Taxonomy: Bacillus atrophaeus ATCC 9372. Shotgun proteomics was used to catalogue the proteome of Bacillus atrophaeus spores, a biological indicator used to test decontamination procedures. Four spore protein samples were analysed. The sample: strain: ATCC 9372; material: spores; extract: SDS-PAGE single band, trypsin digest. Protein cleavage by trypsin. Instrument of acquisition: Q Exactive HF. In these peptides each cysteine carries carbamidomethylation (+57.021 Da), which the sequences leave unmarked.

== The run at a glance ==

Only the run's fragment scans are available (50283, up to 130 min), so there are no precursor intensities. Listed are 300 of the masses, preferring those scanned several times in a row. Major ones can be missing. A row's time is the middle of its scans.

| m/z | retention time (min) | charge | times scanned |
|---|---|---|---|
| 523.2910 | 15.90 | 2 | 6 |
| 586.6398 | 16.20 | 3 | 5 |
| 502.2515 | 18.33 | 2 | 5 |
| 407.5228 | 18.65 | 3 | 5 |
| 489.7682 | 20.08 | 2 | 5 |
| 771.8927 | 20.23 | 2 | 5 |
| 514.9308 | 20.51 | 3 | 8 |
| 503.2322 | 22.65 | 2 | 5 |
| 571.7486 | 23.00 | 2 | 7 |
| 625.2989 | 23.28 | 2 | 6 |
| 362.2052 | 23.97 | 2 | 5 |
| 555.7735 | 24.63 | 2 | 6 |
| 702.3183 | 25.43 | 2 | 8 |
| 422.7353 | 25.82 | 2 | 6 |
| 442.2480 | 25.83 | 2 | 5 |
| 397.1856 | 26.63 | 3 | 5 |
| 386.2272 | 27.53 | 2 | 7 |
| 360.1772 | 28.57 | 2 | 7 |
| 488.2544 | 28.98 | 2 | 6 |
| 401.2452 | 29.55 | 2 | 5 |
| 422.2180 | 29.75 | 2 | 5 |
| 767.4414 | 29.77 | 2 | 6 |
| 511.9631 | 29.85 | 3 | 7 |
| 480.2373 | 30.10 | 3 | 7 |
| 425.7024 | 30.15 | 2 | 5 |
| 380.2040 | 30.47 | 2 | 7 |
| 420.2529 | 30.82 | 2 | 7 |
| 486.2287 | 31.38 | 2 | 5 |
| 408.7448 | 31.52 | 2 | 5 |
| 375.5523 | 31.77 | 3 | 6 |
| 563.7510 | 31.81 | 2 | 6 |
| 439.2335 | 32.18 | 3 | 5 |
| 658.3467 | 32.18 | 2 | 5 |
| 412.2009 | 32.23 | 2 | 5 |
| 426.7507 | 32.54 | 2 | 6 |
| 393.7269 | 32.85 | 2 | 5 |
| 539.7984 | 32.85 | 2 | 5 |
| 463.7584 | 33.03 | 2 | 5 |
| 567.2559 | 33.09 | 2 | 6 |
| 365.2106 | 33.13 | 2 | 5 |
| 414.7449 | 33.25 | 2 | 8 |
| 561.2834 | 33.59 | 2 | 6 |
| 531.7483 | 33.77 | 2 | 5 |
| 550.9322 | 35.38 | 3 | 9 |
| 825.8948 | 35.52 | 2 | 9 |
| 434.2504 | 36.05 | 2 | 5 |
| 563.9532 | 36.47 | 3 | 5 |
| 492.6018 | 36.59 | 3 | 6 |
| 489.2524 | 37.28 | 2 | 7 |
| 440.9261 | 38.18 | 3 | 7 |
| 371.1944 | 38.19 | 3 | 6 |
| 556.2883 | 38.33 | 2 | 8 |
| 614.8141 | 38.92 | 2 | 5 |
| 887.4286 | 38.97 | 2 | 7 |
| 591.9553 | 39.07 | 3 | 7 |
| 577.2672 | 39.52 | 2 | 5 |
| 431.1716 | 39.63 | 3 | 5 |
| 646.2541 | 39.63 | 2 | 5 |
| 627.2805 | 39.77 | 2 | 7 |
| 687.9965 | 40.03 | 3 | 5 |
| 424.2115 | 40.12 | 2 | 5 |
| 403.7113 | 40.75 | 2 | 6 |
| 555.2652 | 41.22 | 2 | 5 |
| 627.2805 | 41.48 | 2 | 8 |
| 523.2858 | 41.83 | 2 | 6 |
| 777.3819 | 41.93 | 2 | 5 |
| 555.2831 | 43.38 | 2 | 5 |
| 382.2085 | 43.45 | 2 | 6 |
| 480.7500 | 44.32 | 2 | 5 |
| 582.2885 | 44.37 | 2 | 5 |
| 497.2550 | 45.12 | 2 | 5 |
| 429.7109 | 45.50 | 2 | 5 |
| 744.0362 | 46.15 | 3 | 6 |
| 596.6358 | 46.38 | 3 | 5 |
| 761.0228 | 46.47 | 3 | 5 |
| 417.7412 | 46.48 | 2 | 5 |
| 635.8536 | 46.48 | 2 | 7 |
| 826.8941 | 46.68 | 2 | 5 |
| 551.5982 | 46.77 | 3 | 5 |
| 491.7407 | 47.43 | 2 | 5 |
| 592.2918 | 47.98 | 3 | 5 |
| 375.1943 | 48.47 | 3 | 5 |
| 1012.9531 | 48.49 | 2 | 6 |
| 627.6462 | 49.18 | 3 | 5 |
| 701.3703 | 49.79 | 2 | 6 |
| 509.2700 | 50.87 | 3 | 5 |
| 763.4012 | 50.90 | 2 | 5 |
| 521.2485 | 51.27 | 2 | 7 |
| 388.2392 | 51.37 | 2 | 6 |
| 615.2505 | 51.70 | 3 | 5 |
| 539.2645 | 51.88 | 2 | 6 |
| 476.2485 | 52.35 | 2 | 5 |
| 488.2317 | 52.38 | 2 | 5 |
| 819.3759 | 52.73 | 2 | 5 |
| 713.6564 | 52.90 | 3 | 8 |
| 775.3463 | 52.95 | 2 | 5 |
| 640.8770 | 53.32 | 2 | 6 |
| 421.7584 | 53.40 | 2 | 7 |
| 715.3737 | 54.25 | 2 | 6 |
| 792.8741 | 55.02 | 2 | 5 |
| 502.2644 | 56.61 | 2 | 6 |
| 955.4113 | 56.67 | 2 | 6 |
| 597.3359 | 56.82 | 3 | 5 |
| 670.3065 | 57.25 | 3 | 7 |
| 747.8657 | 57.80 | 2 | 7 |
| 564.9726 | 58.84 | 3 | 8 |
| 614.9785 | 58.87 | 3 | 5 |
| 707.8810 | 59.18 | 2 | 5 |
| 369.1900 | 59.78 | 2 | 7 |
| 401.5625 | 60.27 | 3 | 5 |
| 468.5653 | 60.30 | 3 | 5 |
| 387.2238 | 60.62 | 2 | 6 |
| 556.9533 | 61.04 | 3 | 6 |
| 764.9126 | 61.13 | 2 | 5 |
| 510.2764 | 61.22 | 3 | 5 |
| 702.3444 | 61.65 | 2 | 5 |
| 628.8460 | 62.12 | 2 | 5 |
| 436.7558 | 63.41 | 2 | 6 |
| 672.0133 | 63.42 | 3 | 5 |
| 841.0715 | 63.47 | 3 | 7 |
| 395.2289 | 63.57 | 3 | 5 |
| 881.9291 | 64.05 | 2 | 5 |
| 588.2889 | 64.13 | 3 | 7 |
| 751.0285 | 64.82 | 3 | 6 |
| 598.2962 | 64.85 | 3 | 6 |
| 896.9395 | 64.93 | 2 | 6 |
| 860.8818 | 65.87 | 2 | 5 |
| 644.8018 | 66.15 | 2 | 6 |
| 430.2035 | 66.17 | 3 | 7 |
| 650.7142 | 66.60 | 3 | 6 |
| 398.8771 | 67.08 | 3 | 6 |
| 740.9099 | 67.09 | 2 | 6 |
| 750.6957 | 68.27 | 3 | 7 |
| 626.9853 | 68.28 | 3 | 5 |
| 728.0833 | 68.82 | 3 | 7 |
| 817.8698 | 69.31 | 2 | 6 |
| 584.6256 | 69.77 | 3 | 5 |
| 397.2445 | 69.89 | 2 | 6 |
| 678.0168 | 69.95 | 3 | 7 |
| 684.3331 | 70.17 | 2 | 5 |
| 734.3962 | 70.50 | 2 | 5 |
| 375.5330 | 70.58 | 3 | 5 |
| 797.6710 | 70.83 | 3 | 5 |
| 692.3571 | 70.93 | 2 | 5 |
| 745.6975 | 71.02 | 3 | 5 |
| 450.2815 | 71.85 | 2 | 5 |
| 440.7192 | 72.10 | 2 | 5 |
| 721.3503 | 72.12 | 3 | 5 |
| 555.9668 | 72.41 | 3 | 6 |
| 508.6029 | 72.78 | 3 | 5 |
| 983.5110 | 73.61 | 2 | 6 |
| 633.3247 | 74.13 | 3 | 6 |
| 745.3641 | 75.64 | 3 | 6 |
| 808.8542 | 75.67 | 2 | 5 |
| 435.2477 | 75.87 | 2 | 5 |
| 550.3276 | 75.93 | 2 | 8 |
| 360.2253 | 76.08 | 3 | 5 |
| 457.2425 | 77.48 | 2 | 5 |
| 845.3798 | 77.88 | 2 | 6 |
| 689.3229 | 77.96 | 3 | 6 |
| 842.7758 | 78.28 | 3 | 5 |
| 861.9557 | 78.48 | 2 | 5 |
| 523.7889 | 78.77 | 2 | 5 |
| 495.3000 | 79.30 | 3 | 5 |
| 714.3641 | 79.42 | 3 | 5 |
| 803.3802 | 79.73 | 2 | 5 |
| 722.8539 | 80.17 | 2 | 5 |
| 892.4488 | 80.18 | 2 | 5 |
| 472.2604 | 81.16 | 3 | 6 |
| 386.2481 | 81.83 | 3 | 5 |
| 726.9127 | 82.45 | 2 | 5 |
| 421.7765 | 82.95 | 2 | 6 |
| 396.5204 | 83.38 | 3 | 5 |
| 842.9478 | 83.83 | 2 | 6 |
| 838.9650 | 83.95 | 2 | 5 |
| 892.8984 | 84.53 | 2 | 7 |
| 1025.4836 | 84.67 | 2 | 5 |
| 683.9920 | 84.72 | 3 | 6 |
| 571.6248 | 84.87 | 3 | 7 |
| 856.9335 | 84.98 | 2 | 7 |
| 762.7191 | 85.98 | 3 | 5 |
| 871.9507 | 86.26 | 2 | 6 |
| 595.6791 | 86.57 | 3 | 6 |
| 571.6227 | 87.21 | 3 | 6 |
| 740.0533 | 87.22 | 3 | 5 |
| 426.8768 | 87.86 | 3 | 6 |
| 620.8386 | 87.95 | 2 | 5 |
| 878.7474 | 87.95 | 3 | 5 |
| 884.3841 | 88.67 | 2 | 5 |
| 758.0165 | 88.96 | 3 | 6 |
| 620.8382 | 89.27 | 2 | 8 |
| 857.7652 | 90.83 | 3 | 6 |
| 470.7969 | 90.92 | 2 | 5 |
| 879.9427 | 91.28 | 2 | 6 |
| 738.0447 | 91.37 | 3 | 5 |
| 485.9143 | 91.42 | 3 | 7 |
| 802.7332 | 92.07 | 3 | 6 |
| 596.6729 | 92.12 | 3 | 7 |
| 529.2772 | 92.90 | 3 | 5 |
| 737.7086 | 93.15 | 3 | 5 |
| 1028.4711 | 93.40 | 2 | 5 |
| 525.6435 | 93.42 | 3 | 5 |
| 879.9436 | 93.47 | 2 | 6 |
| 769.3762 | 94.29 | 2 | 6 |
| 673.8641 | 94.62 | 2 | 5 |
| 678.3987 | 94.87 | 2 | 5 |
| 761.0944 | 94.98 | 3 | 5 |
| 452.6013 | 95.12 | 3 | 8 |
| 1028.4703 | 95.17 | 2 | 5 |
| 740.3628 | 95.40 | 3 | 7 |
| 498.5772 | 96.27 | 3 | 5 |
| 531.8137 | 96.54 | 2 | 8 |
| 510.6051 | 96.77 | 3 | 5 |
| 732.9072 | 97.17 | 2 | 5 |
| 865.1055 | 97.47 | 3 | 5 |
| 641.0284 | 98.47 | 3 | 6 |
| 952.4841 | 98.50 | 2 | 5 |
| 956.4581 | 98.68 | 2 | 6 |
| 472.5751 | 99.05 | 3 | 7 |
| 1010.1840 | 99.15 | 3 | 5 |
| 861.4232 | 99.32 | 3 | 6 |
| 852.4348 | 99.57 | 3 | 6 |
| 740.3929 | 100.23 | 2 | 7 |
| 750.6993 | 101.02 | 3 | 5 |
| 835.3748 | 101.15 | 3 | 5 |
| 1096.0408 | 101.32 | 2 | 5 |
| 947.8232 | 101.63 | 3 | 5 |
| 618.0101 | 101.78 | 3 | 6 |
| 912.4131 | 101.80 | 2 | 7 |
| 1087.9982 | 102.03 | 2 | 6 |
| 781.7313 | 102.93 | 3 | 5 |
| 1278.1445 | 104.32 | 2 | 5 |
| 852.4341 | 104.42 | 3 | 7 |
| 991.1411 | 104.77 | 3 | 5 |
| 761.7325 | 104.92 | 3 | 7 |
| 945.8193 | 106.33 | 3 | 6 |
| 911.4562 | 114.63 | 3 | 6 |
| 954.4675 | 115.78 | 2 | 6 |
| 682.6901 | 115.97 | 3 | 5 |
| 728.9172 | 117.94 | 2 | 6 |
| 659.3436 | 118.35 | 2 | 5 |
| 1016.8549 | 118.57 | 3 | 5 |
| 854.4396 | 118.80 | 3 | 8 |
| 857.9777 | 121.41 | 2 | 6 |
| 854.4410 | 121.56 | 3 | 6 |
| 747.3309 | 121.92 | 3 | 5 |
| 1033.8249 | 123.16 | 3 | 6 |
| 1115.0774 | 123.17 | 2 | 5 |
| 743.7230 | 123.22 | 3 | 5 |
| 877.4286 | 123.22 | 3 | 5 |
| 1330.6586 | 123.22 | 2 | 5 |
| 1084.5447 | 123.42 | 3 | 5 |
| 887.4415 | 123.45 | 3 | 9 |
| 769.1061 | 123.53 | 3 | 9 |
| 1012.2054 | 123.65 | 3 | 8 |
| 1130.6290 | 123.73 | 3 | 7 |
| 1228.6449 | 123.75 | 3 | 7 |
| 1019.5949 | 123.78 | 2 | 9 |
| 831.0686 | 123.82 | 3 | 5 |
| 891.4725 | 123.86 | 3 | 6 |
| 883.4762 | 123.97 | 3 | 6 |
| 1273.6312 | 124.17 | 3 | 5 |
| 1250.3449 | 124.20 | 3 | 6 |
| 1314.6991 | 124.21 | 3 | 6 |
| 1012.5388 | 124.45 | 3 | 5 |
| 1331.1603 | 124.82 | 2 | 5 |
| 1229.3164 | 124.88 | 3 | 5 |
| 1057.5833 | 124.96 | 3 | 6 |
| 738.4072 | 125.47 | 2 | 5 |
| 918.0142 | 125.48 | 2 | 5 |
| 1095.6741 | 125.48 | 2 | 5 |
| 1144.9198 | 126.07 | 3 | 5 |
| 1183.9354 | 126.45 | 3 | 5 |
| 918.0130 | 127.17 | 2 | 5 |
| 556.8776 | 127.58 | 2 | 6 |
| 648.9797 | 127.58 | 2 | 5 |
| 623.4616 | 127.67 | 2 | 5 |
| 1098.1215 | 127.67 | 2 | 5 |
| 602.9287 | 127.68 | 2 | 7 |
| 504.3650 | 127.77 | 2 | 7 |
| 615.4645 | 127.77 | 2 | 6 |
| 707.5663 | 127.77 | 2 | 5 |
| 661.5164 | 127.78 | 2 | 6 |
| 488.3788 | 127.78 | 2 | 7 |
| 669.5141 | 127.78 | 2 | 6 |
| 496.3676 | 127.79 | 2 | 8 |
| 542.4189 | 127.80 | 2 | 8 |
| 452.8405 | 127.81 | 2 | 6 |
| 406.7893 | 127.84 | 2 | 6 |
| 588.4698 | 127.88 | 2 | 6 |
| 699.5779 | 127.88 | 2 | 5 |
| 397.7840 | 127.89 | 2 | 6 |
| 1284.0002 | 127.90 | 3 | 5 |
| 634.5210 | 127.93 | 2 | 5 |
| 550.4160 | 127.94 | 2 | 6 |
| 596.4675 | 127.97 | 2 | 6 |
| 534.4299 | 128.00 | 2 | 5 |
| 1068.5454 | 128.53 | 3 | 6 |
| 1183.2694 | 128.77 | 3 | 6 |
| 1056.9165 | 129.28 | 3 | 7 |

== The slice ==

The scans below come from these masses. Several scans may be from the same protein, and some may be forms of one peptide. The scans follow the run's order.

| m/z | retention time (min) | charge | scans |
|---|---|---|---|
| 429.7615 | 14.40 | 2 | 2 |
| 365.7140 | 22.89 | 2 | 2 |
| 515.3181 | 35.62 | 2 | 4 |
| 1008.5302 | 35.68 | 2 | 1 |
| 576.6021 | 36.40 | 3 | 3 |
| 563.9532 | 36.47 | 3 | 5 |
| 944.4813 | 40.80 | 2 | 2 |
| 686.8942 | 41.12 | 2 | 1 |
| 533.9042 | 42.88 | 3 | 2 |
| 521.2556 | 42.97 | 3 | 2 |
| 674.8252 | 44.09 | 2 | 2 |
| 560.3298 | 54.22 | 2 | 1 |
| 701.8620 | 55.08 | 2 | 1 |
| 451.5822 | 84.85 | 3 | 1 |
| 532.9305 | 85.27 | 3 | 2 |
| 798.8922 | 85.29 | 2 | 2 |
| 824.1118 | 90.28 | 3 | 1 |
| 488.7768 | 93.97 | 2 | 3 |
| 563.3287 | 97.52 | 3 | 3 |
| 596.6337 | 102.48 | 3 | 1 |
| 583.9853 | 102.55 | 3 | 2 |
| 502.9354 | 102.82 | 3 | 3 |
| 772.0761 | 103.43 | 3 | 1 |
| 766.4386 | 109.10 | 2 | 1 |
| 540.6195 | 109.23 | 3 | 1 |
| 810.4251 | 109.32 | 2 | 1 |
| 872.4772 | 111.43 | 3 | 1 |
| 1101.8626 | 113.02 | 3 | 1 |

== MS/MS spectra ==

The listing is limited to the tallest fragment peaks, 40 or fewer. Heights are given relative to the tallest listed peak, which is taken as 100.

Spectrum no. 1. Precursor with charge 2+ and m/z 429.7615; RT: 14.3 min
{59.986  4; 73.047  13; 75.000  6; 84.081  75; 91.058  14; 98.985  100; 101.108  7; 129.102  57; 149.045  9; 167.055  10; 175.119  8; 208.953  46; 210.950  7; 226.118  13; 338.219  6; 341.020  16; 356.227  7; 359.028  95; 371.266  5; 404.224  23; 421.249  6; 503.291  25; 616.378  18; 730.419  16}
Top hit: KNIVASAR, confident, 99%
Interpreted peaks: Imm-K-NH3 (84.081), a1+ (101.108), y1+ (175.119), b2-NH3+ (226.118), b3-H2O+ (338.219), b3+ (356.227), y4+ (404.224), parent-NH3++ (421.249), y5+ (503.291), y6+ (616.378), y7+ (730.419)

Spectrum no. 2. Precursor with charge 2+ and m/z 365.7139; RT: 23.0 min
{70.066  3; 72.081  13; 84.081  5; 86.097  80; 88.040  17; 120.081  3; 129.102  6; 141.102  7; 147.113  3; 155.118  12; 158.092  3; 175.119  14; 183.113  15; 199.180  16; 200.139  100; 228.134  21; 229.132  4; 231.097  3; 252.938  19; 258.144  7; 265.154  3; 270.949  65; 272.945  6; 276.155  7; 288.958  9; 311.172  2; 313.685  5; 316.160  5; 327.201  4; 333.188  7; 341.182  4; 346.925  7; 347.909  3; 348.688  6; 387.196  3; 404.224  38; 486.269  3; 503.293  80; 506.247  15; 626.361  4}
Against scan 1, the neutral mass is about 128.10 Da lighter. The peaks in common include scan 1's y1+, y4+ and y5+. Moved by the same mass: scan 1's b3+ to 228.134 (b2+ here).
Top hit: NIVASAR, confident, 99%
Interpreted peaks: Imm-V (72.081), Imm-L/I (86.097), y1-NH3+ (158.092), y1+ (175.119), a2+ (200.139), b2+ (228.134), y2-NH3+ (229.132), VAS internal (258.144), y3-NH3+ (316.160), b3+ (327.201), y3+ (333.188), y4-NH3+ (387.196), y4+ (404.224), y5-NH3+ (486.269), y5+ (503.293)

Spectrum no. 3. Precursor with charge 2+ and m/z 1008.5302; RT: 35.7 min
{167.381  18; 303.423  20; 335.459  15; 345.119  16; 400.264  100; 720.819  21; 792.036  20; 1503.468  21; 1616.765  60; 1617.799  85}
Top hit: AVRETLAEKPNEYDPRK, possible, 60%
Interpreted peaks: y3+ (400.264), b14+ (1616.765)

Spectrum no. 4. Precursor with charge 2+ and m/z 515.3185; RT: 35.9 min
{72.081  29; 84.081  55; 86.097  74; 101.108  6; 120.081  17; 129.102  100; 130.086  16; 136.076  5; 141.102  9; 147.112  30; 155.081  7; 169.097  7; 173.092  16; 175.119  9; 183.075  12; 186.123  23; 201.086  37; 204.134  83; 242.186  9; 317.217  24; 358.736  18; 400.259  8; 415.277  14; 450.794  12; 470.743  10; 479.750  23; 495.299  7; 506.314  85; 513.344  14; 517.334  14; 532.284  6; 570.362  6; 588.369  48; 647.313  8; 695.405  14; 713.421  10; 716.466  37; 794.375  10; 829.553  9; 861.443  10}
Top hit: EAIKATVIGK, confident, 99%
Interpreted peaks: Imm-V (72.081), Imm-K-NH3 (84.081), Imm-L/I (86.097), Imm-K (101.108), y1-H2O+ (129.102), y1-NH3+ (130.086), y1+ (147.112), a2+ (173.092), b2-H2O+ (183.075), y2-H2O+ (186.123), b2+ (201.086), y2+ (204.134), IK internal (242.186), y3+ (317.217), y7++ (358.736), y8++ (415.277), y9++ (450.794), parent-H2O++ (506.314), y5+ (517.334), y6-H2O+ (570.362), y6+ (588.369), b7-H2O+ (695.405), b7+ (713.421), y7+ (716.466), y8+ (829.553)

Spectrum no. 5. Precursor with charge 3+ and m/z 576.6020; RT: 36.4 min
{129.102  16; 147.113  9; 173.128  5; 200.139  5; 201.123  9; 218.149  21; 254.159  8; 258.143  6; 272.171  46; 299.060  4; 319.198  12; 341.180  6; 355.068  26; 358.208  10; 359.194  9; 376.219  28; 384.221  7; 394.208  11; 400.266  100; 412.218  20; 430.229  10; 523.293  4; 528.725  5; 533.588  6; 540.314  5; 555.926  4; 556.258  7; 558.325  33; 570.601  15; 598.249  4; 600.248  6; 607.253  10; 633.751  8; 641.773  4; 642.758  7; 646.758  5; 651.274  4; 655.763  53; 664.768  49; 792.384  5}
Top hit: no reliable match

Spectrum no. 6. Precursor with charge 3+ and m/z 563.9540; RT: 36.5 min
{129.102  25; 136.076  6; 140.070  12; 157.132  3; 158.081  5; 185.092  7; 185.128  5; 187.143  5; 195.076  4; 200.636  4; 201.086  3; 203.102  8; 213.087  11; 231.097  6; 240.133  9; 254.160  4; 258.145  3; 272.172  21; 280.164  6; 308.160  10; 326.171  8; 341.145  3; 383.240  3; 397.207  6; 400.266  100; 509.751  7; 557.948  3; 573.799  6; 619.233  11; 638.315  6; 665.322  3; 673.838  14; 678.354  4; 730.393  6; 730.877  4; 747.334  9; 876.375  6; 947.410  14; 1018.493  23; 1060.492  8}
Top hit: ETLAEKPNEYDPRK, confident, 99%
Interpreted peaks: y1-H2O+ (129.102), Imm-Y (136.076), LA-CO internal (157.132), LA internal (185.128), y3++ (200.636), AE internal (201.086), a2+ (203.102), b2-H2O+ (213.087), b2+ (231.097), EK-H2O internal (240.133), PR internal (254.160), EK internal (258.145), b3-H2O+ (326.171), PNE internal (341.145), y3-NH3+ (383.240), b4-H2O+ (397.207), y3+ (400.266), y8++ (509.751), parent-H2O+++ (557.948), y9++ (573.799), PNEYD internal (619.233), y10++ (638.315), y11-NH3++ (665.322), y11++ (673.838), y5+ (678.354), y8+ (1018.493)

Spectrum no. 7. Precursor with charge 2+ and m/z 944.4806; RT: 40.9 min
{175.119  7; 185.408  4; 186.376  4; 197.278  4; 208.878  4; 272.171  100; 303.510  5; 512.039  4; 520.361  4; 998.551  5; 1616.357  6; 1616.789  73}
Top hit: AVRETLAEKPNEYDPR, possible, 60%
Interpreted peaks: y1+ (175.119), y2+ (272.171), b9+ (998.551), b14+ (1616.789)

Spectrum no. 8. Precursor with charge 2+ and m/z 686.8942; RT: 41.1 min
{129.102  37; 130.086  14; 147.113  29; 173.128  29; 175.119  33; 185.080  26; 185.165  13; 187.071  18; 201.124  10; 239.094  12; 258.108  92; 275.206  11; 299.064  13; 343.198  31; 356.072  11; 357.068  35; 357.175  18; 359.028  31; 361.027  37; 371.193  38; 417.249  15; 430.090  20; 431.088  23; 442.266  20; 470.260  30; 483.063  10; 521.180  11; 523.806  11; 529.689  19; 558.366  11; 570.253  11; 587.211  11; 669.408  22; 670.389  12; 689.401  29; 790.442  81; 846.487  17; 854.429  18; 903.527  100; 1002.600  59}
Top hit: GEAIVITSGKGGVGK, confident, 99%
Interpreted peaks: y1-H2O+ (129.102), y1-NH3+ (130.086), y1+ (147.113), b2+ (187.071), b3+ (258.108), y4-NH3+ (343.198), b4+ (371.193), y5+ (417.249), a5+ (442.266), b5+ (470.260), y8+ (689.401), y9+ (790.442), y10+ (903.527), y11+ (1002.600)

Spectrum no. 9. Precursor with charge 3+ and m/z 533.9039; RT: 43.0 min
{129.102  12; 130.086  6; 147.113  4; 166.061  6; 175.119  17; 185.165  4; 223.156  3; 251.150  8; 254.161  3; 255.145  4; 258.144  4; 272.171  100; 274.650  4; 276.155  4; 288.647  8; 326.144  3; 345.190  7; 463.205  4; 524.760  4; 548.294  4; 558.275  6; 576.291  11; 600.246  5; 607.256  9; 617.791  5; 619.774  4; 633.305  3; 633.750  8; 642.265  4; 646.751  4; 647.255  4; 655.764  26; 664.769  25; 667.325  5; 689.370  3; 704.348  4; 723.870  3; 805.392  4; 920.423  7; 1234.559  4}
Top hit: unknown

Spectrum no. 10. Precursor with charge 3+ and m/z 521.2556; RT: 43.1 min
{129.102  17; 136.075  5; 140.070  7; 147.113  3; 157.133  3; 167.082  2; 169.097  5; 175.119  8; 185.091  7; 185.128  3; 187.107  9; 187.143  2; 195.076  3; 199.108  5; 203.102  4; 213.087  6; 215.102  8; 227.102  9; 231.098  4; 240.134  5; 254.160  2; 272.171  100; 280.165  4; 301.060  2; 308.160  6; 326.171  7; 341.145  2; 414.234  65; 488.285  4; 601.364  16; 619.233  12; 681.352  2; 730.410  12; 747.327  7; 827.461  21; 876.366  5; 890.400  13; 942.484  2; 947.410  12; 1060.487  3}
Against scan 6, the neutral mass is about 128.10 Da lighter. The peaks in common include that scan's b2+. Shifted by that mass: scan 6's y3+ to 272.171 (y2+ here), y8+ to 890.400 (y7+ here).
Top hit: ETLAEKPNEYDPR, probable, 90%
Interpreted peaks: Imm-Y (136.075), y1+ (175.119), a2+ (203.102), b2-H2O+ (213.087), b2+ (231.098), y2-H2O+ (254.160), y2+ (272.171), b3-H2O+ (326.171), PNE internal (341.145), PNEYD internal (619.233), y7+ (890.400)

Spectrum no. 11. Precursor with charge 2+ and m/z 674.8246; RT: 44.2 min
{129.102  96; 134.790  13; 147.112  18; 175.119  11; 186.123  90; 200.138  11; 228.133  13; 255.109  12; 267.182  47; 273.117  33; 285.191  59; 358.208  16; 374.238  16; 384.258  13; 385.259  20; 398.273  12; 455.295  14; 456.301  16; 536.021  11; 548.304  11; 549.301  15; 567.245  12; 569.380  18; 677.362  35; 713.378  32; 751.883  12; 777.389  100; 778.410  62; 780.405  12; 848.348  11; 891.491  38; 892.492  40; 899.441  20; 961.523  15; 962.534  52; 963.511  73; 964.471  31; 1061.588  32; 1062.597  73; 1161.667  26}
Top hit: ASNIGEPIAM[Oxidation]DSK, probable, 90%
Interpreted peaks: y1-H2O+ (129.102), y1+ (147.112), b3-H2O+ (255.109), b3+ (273.117), y5+ (567.245), y7-CH4SO+ (713.378), y7+ (777.389), y9-CH4SO+ (899.441)

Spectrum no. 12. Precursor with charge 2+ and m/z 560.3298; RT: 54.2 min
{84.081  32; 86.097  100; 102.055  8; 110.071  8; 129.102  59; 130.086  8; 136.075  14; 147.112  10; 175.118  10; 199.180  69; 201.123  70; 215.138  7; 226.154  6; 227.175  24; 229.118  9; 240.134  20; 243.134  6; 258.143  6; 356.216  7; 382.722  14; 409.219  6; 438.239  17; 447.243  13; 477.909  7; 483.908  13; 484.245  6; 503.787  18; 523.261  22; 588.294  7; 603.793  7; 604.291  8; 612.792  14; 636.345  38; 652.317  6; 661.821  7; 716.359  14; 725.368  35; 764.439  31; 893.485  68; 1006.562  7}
Top hit: IIEKLNSFR, confident, 99%
Interpreted peaks: Imm-K-NH3 (84.081), Imm-L/I (86.097), Imm-E (102.055), y1+ (175.118), a2+ (199.180), IE-CO internal (215.138), b2+ (227.175), EK-H2O internal (240.134), IE internal (243.134), EK internal (258.143), b3+ (356.216), y6++ (382.722), y3+ (409.219), y7-H2O++ (438.239), y7++ (447.243), y8++ (503.787), y4+ (523.261), y5+ (636.345), y6+ (764.439), y7+ (893.485), y8+ (1006.562)

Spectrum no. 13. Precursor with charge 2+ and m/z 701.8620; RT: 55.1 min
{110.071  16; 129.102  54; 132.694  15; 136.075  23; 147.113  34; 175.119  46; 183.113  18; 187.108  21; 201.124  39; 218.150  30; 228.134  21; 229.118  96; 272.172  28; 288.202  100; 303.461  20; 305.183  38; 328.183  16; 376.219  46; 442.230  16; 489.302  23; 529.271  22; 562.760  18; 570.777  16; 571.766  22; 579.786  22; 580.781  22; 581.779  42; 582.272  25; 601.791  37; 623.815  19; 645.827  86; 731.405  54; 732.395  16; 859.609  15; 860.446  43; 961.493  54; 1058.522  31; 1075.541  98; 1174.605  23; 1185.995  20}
Top hit: IN[Deamidated]VNTENQIASAK, probable, 95%
Interpreted peaks: y1-H2O+ (129.102), y1+ (147.113), a2+ (201.124), y2+ (218.150), b2+ (229.118), y3+ (305.183), b3+ (328.183), y4+ (376.219), b4+ (442.230), y5+ (489.302), y10-H2O++ (529.271), y7+ (731.405), y8+ (860.446), y9+ (961.493), y10-NH3+ (1058.522), y10+ (1075.541), y11+ (1174.605)

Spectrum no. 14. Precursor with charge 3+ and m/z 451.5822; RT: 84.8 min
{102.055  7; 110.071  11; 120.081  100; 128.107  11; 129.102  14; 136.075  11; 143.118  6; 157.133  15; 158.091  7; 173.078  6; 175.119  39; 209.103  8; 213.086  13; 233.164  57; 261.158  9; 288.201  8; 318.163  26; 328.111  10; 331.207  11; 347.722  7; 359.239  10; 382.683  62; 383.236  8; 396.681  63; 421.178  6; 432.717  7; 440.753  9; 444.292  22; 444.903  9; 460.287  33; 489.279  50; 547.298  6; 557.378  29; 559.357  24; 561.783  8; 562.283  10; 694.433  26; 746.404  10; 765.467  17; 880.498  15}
Top hit: FIDPDAHLLGVR, confident, 99%
Interpreted peaks: Imm-H (110.071), Imm-F (120.081), y1-NH3+ (158.091), y1+ (175.119), AH internal (209.103), DP internal (213.086), a2+ (233.164), b2+ (261.158), DPD internal (328.111), y3+ (331.207), y6++ (347.722), y7++ (383.236), y8++ (440.753), y4+ (444.292), y9++ (489.279), y5+ (557.378), y6+ (694.433), y7+ (765.467), y8+ (880.498)

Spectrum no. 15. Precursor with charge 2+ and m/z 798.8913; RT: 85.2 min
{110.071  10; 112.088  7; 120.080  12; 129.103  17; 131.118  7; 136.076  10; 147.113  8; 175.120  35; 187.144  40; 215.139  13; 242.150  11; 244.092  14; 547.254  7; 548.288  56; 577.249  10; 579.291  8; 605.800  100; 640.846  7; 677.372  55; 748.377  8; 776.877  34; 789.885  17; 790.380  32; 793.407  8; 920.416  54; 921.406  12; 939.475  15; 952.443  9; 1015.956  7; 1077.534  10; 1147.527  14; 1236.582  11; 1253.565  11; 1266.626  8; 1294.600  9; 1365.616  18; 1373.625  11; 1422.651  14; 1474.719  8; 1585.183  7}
Top hit: TIGDDRFDLNFQR, confident, 99%
Interpreted peaks: Imm-R-NH3 (112.088), Imm-F (120.080), y1+ (175.120), a2+ (187.144), b2+ (215.139), y4-NH3+ (547.254), y8++ (548.288), y9++ (605.800), y5+ (677.372), y12++ (748.377), parent-H2O++ (789.885), parent-NH3++ (790.380), b8+ (920.416), y7+ (939.475), b10+ (1147.527), b11+ (1294.600), y11-NH3+ (1365.616), b12+ (1422.651)

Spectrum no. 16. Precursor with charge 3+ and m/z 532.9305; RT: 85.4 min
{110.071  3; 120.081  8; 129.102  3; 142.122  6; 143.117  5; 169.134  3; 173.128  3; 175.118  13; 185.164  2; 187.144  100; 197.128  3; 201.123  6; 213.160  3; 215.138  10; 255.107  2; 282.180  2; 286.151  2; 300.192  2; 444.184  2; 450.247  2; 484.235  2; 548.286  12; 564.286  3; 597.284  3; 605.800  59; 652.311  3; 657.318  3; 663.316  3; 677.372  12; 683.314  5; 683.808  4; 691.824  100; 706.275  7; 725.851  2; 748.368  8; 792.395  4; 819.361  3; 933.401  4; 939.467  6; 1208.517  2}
Same neutral mass as scan 15, at another charge and at about the same time. Recurring here: that scan's b2+, y1+, y5+, y7+, y8++, y9++ and y12++.
Top hit: TIGDDRFDLNFQR, confident, 99%
Interpreted peaks: Imm-F (120.081), y1+ (175.118), a2+ (187.144), b2-H2O+ (197.128), b2+ (215.138), y2-NH3+ (286.151), GDDR internal (444.184), y3+ (450.247), y8++ (548.286), y4+ (564.286), y9-NH3++ (597.284), y9++ (605.800), y10++ (663.316), y5+ (677.372), y11-NH3++ (683.314), y11++ (691.824), y12++ (748.368), y6+ (792.395), y7+ (939.467)

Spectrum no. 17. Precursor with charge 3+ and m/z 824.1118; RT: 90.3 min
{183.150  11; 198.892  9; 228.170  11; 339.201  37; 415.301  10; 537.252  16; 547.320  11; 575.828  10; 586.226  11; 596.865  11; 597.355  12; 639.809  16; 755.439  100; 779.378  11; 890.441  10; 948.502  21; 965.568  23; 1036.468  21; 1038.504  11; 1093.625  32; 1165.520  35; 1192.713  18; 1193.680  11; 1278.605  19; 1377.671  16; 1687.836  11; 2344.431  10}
Top hit: RILGESVPLQVLEEQNKGMMAK, probable, 90%
Interpreted peaks: PLQ internal (339.201), y5+ (537.252), b10++ (547.320), b11++ (596.865), y11++ (639.809), b7+ (755.439), y7+ (779.378), b9+ (965.568), y9+ (1036.468), b10+ (1093.625), y10+ (1165.520), b11+ (1192.713), y11+ (1278.605), y12+ (1377.671)

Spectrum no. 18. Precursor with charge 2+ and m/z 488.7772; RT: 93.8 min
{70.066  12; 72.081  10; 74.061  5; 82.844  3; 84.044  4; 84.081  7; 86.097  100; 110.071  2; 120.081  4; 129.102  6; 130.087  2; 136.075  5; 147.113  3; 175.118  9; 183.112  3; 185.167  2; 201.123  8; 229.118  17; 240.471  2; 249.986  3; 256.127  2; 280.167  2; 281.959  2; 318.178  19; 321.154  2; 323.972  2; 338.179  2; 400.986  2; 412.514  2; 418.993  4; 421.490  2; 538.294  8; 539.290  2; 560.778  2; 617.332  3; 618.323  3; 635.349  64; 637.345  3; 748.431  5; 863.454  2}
Top hit: LDIPSLYR, confident, 99%
Interpreted peaks: Imm-P (70.066), Imm-L/I (86.097), Imm-Y (136.075), y1+ (175.118), a2+ (201.123), b2+ (229.118), y5++ (318.178), y2-NH3+ (321.154), y2+ (338.179), y4+ (538.294), y5-H2O+ (617.332), y5-NH3+ (618.323), y5+ (635.349), y6+ (748.431), y7+ (863.454)

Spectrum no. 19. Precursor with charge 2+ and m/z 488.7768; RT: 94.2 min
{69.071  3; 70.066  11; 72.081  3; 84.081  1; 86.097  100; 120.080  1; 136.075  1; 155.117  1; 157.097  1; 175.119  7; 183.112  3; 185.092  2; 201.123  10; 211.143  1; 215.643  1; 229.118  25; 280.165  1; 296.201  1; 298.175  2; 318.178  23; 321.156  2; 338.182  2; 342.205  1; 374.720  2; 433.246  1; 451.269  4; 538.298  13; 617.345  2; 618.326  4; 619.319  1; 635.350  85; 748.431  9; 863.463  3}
The same precursor as scan 18 and at about the same time. Shared peaks include that scan's b2+, y1+, y2+, y4+, y5+, y5++, y6+ and y7+.
Top hit: LDIPSLYR, confident, 99%
Interpreted peaks: Imm-P (70.066), Imm-L/I (86.097), Imm-Y (136.075), PS-CO internal (157.097), y1+ (175.119), PS internal (185.092), a2+ (201.123), IP internal (211.143), b2+ (229.118), IPS-H2O internal (280.165), IPS internal (298.175), y5++ (318.178), y2-NH3+ (321.156), y2+ (338.182), b3+ (342.205), y6++ (374.720), y3+ (451.269), y4+ (538.298), y5-H2O+ (617.345), y5-NH3+ (618.326), y5+ (635.350), y6+ (748.431), y7+ (863.463)

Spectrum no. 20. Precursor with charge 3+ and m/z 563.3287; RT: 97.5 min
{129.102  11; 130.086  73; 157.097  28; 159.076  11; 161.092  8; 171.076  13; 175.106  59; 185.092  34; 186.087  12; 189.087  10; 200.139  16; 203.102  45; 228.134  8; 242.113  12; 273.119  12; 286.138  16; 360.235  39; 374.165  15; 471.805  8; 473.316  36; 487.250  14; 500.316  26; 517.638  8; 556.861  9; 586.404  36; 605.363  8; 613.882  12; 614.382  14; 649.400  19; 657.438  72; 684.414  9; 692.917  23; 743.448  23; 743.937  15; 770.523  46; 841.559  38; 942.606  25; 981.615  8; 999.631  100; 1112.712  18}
Top hit: TTTSANLGTALAILGKR, confident, 99%
Interpreted peaks: SA internal (159.076), TS-CO internal (161.092), TS-H2O internal (171.076), a2+ (175.106), b2-H2O+ (185.092), AN internal (186.087), TS internal (189.087), NL-CO internal (200.139), b2+ (203.102), NL internal (228.134), SAN internal (273.119), b3-H2O+ (286.138), y3+ (360.235), TSAN internal (374.165), y9++ (471.805), y4+ (473.316), y10++ (500.316), y11++ (556.861), y5+ (586.404), y12-NH3++ (605.363), y12++ (613.882), y12++ isotope (614.382), y13++ (649.400), y6+ (657.438), y14++ (692.917), y15++ (743.448), y7+ (770.523), y8+ (841.559), y9+ (942.606), y10-H2O+ (981.615), y10+ (999.631), y11+ (1112.712)

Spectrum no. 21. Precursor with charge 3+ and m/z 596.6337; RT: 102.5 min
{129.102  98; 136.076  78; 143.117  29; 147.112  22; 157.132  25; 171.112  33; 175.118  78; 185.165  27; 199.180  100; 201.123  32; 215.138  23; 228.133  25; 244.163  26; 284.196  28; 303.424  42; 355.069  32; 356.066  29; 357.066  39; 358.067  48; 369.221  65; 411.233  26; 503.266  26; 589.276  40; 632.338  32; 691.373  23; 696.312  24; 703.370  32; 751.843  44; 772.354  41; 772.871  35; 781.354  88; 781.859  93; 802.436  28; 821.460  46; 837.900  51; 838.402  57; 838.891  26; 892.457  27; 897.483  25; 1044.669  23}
Top hit: IIGLLEQEENIEPPR, carrying a calcium ion in place of two protons (+37.947 Da) at an undetermined site, possible, 40%
Interpreted peaks: y1+ (175.118), a2+ (199.180), b3+ (284.196), y3+ (369.221), y11++ (696.312), y13-H2O++ (772.354), y13++ (781.354), y13++ isotope (781.859), y14++ (837.900), y14++ isotope (838.402)

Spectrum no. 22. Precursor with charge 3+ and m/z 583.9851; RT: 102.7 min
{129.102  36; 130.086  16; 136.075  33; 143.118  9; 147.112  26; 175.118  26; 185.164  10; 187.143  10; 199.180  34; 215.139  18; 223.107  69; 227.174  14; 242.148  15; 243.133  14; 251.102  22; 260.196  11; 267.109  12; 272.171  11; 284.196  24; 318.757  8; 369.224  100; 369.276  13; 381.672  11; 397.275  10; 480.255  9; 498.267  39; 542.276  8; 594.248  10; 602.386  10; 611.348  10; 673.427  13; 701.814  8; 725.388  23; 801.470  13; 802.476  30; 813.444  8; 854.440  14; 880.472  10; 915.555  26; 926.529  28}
Top hit: IIGLLEQEENIEPPR, confident, 99%
Interpreted peaks: y1+ (175.118), a2+ (199.180), b2+ (227.174), y2+ (272.171), b3+ (284.196), y3+ (369.224), b4+ (397.275), y4-H2O+ (480.255), y4+ (498.267), y5+ (611.348), y6+ (725.388), y7+ (854.440)

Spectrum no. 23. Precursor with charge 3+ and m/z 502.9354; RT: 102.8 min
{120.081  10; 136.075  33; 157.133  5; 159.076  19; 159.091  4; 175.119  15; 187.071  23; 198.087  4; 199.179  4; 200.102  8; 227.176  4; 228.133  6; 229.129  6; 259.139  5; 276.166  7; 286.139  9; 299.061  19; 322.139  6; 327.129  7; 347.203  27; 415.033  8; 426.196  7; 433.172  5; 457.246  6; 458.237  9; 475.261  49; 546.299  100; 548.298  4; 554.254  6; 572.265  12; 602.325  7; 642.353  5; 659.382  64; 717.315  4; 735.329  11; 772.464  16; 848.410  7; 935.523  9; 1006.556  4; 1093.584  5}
Top hit: DAVQSAYLLAQATR, confident, 99%
Interpreted peaks: Imm-Y (136.075), a2+ (159.076), y1+ (175.119), b2+ (187.071), LL-CO internal (199.179), AQ internal (200.102), LL internal (227.176), VQ internal (228.133), y4-H2O++ (229.129), y2-NH3+ (259.139), y2+ (276.166), b3+ (286.139), SAY internal (322.139), y3+ (347.203), y4-H2O+ (457.246), y4-NH3+ (458.237), y4+ (475.261), y5+ (546.299), b6-H2O+ (554.254), b6+ (572.265), y11-H2O++ (602.325), y6-NH3+ (642.353), y6+ (659.382), b7-H2O+ (717.315), b7+ (735.329), y7+ (772.464), b8+ (848.410), y8+ (935.523)

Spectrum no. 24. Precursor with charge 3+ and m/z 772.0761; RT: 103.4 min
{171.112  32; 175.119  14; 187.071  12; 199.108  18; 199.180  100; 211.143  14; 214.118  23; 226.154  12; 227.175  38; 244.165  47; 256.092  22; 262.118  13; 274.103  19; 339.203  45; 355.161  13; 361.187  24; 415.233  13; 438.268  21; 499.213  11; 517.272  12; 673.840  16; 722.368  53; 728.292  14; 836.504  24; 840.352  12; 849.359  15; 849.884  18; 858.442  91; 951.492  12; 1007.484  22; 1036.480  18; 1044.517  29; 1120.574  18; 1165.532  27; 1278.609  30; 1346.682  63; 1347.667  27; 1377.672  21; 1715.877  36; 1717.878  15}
Relative to scan 17, this peptide measures about 156.11 Da lighter. Shared peaks include that scan's y9+, y10+, y11+ and y12+.
Top hit: ILGESVPLQVLEEQNKGMMAK, probable, 90%
Interpreted peaks: a2+ (199.180), b2+ (227.175), GES-H2O internal (256.092), GES internal (274.103), PLQ internal (339.203), VPLQ internal (438.268), y15++ (858.442), y17++ (951.492), y9+ (1036.480), y19++ (1044.517), y10+ (1165.532), y11+ (1278.609), y12+ (1377.672), y15+ (1715.877)

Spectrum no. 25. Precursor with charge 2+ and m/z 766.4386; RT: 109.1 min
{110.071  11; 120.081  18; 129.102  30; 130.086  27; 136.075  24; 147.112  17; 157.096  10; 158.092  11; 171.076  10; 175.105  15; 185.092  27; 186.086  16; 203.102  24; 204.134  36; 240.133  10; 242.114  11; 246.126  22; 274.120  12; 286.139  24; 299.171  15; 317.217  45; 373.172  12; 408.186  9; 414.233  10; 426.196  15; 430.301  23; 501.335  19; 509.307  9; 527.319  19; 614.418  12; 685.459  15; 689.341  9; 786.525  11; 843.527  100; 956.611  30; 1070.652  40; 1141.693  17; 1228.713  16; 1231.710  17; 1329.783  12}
Against scan 20, the neutral mass is about 156.10 Da lighter. Shared peaks include that scan's b2+. Moved by the same mass: that scan's y3+ to 204.134 (y2+ here), y4+ to 317.217 (y3+ here), y5+ to 430.301 (y4+ here), y6+ to 501.335 (y5+ here), y7+ to 614.418 (y6+ here).
Top hit: TTTSANLGTALAILGK, confident, 99%
Interpreted peaks: y1-H2O+ (129.102), y1-NH3+ (130.086), y1+ (147.112), AN-CO internal (158.092), a2+ (175.105), b2-H2O+ (185.092), AN internal (186.086), b2+ (203.102), y2+ (204.134), b3-H2O+ (286.139), ANL internal (299.171), y3+ (317.217), b4-H2O+ (373.172), y4+ (430.301), y5+ (501.335), y11-NH3++ (527.319), y6+ (614.418), y7+ (685.459), b7+ (689.341), y9+ (843.527), y10+ (956.611), y11+ (1070.652), y12+ (1141.693), y13+ (1228.713)

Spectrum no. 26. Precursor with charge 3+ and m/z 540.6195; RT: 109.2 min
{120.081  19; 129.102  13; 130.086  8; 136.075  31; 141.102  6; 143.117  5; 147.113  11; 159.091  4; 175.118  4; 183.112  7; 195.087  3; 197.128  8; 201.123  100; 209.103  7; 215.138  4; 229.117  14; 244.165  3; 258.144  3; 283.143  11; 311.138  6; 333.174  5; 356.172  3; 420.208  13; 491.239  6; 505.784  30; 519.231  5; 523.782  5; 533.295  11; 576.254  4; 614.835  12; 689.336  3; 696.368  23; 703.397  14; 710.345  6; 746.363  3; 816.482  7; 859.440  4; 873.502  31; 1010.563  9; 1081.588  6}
Top hit: DLYFAHGLGILSGEK, confident, 99%
Interpreted peaks: Imm-F (120.081), y1-H2O+ (129.102), y1-NH3+ (130.086), Imm-Y (136.075), y1+ (147.113), HG internal (195.087), a2+ (201.123), AH internal (209.103), b2+ (229.117), y2-H2O+ (258.144), YF-CO internal (283.143), YF internal (311.138), y3+ (333.174), FAH internal (356.172), y4+ (420.208), y10++ (505.784), YFAH internal (519.231), y5+ (533.295), y12++ (614.835), y13++ (696.368), y7+ (703.397), y8+ (816.482), y9+ (873.502), y10+ (1010.563), y11+ (1081.588)

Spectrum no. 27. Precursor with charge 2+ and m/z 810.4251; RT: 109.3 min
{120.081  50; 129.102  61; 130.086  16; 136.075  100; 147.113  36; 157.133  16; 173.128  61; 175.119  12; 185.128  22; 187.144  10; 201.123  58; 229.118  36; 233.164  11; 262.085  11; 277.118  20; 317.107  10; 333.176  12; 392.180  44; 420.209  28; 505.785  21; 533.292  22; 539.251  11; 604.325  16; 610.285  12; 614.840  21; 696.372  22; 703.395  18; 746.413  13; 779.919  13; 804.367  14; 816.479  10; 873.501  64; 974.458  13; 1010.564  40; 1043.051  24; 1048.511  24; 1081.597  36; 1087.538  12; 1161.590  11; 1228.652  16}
Same neutral mass as scan 26, at another charge and at about the same time. Shared peaks include scan 26's y7+, y8+, y9+, y10+, y10++, y11+, y12++ and y13++.
Top hit: DLYFAHGLGILSGEK, confident, 99%
Interpreted peaks: Imm-F (120.081), y1-H2O+ (129.102), y1-NH3+ (130.086), Imm-Y (136.075), y1+ (147.113), a2+ (201.123), b2+ (229.118), y3+ (333.176), b3+ (392.180), y4+ (420.209), y10++ (505.785), y5+ (533.292), b4+ (539.251), b5+ (610.285), y12++ (614.840), y13++ (696.372), y7+ (703.395), b7+ (804.367), y8+ (816.479), y9+ (873.501), b9+ (974.458), y10+ (1010.564), y11+ (1081.597), y12+ (1228.652)

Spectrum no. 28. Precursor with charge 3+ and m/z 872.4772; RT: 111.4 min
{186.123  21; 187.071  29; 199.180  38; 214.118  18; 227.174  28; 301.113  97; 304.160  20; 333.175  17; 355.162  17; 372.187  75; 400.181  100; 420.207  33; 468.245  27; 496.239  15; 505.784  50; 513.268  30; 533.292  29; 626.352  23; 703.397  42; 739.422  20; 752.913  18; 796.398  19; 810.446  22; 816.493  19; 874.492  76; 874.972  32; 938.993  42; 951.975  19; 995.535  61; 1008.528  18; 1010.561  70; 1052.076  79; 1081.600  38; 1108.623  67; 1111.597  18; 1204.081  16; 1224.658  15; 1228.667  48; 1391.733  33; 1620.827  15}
Against scan 26, this peptide measures about 995.57 Da heavier. Shared peaks include that scan's y3+, y4+, y5+, y7+, y10+, y10++ and y11+.
Top hit: GENVILLEKDLYFAHGLGILSGEK, confident, 99%
Interpreted peaks: NV-CO internal (186.123), b2+ (187.071), IL-CO internal (199.180), NV internal (214.118), IL internal (227.174), b3+ (301.113), y3+ (333.175), a4+ (372.187), b4+ (400.181), y4+ (420.207), b5-NH3+ (496.239), y10++ (505.784), b5+ (513.268), y5+ (533.292), b6+ (626.352), y7+ (703.397), y14++ (752.913), y22+++ (810.446), y17++ (938.993), y18++ (995.535), y10+ (1010.561), y19++ (1052.076), y11+ (1081.600), y20++ (1108.623), b10+ (1111.597), y12+ (1228.667), y13+ (1391.733)

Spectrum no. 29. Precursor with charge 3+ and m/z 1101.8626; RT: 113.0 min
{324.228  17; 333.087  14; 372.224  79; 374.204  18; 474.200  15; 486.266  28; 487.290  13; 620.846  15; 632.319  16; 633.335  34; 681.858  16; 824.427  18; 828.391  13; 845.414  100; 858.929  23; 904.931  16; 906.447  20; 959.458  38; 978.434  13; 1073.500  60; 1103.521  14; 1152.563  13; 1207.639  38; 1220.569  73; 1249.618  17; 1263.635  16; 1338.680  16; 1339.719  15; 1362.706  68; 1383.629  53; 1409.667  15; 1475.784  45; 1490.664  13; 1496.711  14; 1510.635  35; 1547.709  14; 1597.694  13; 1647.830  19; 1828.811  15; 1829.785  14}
Top hit: LPIYTEAGRDFVIGDCLYFNNPDFNPQK, confident, 99%
Interpreted peaks: b3+ (324.228), GDC internal (333.087), y3+ (372.224), PIY internal (374.204), NPDF internal (474.200), y4+ (486.266), b4+ (487.290), b11++ (632.319), y5+ (633.335), b12++ (681.858), b15++ (824.427), y7-NH3+ (828.391), y7+ (845.414), y8+ (959.458), y9+ (1073.500), y10+ (1220.569), b11+ (1263.635), b12+ (1362.706), y11+ (1383.629), b24++ (1409.667), b13+ (1475.784), y12+ (1496.711), b15+ (1647.830), y15+ (1828.811)

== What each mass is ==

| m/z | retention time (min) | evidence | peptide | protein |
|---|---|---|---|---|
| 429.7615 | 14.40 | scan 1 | KNIVASAR | tgl |
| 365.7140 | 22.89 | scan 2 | NIVASAR | tgl |
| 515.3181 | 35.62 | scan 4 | EAIKATVIGK | Fructose-bisphosphate aldolase (A0ABN3ZGP5) |
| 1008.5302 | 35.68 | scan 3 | AVRETLAEKPNEYDPRK (uncertain) | Fructose-bisphosphate aldolase (A0ABN3ZGP5), if the peptide is right |
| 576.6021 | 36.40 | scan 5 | unknown | - |
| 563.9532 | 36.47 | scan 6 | ETLAEKPNEYDPRK | Fructose-bisphosphate aldolase (A0ABN3ZGP5) |
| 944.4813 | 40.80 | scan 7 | AVRETLAEKPNEYDPR (uncertain) | Fructose-bisphosphate aldolase (A0ABN3ZGP5), if the peptide is right |
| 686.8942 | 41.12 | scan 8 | GEAIVITSGKGGVGK | Septum site-determining protein MinD (A0ABN3ZBF1) |
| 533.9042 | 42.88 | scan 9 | unknown | - |
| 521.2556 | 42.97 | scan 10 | ETLAEKPNEYDPR | Fructose-bisphosphate aldolase (A0ABN3ZGP5) |
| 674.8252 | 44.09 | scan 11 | ASNIGEPIAM[Oxidation]DSK | Septum site-determining protein MinD (A0ABN3ZBF1) |
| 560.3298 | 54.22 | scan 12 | IIEKLNSFR | tgl |
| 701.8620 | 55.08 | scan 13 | IN[Deamidated]VNTENQIASAK | Fructose-bisphosphate aldolase (A0ABN3ZGP5) |
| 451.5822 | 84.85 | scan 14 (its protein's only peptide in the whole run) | FIDPDAHLLGVR | Hydrolase (A0ABN3ZDT7) (rests on one peptide) |
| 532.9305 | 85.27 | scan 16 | TIGDDRFDLNFQR | tgl |
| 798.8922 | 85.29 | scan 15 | TIGDDRFDLNFQR | tgl |
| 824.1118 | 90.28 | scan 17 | RILGESVPLQVLEEQNKGMMAK | Septum site-determining protein MinD (A0ABN3ZBF1) |
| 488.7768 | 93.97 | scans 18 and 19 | LDIPSLYR | tgl |
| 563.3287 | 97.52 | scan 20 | TTTSANLGTALAILGKR | Septum site-determining protein MinD (A0ABN3ZBF1) |
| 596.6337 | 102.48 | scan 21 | IIGLLEQEENIEPPR, carrying a calcium ion in place of two protons (+37.947 Da) at an undetermined site (only a guess) | Septum site-determining protein MinD (A0ABN3ZBF1), if the peptide is right |
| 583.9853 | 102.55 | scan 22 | IIGLLEQEENIEPPR | Septum site-determining protein MinD (A0ABN3ZBF1) |
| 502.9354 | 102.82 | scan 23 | DAVQSAYLLAQATR | tgl |
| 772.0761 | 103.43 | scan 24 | ILGESVPLQVLEEQNKGMMAK | Septum site-determining protein MinD (A0ABN3ZBF1) |
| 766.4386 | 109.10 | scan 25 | TTTSANLGTALAILGK | Septum site-determining protein MinD (A0ABN3ZBF1) |
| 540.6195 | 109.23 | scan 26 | DLYFAHGLGILSGEK | tgl |
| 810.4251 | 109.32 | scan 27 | DLYFAHGLGILSGEK | tgl |
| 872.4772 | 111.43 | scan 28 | GENVILLEKDLYFAHGLGILSGEK | tgl |
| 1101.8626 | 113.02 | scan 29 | LPIYTEAGRDFVIGDCLYFNNPDFNPQK | tgl |

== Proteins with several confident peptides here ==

- Scans 1, 2, 12, 15, 16, 18, 19, 23, 26, 27, 28 and 29: 9 peptides of Protein-glutamine gamma-glutamyltransferase (tgl, A0ABN3ZEE8). These scans cover residues 53-60, 131-143, 154-181, 186-218 and 221-242 of its 245 residues.
- Scans 4, 6, 10 and 13: 4 peptides of Fructose-bisphosphate aldolase (BATR1942_16520, A0ABN3ZGP5). These scans cover residues 230-242, 246-259 and 266-275 of its 285 residues. Scans 3 and 7 may belong here too.
- Scans 8, 11, 17, 20, 22, 24 and 25: 7 peptides of Septum site-determining protein MinD (BATR1942_11760, A0ABN3ZBF1). These scans cover residues 2-33, 156-170, 213-225 and 238-259 of its 268 residues. Scan 21 may belong here too.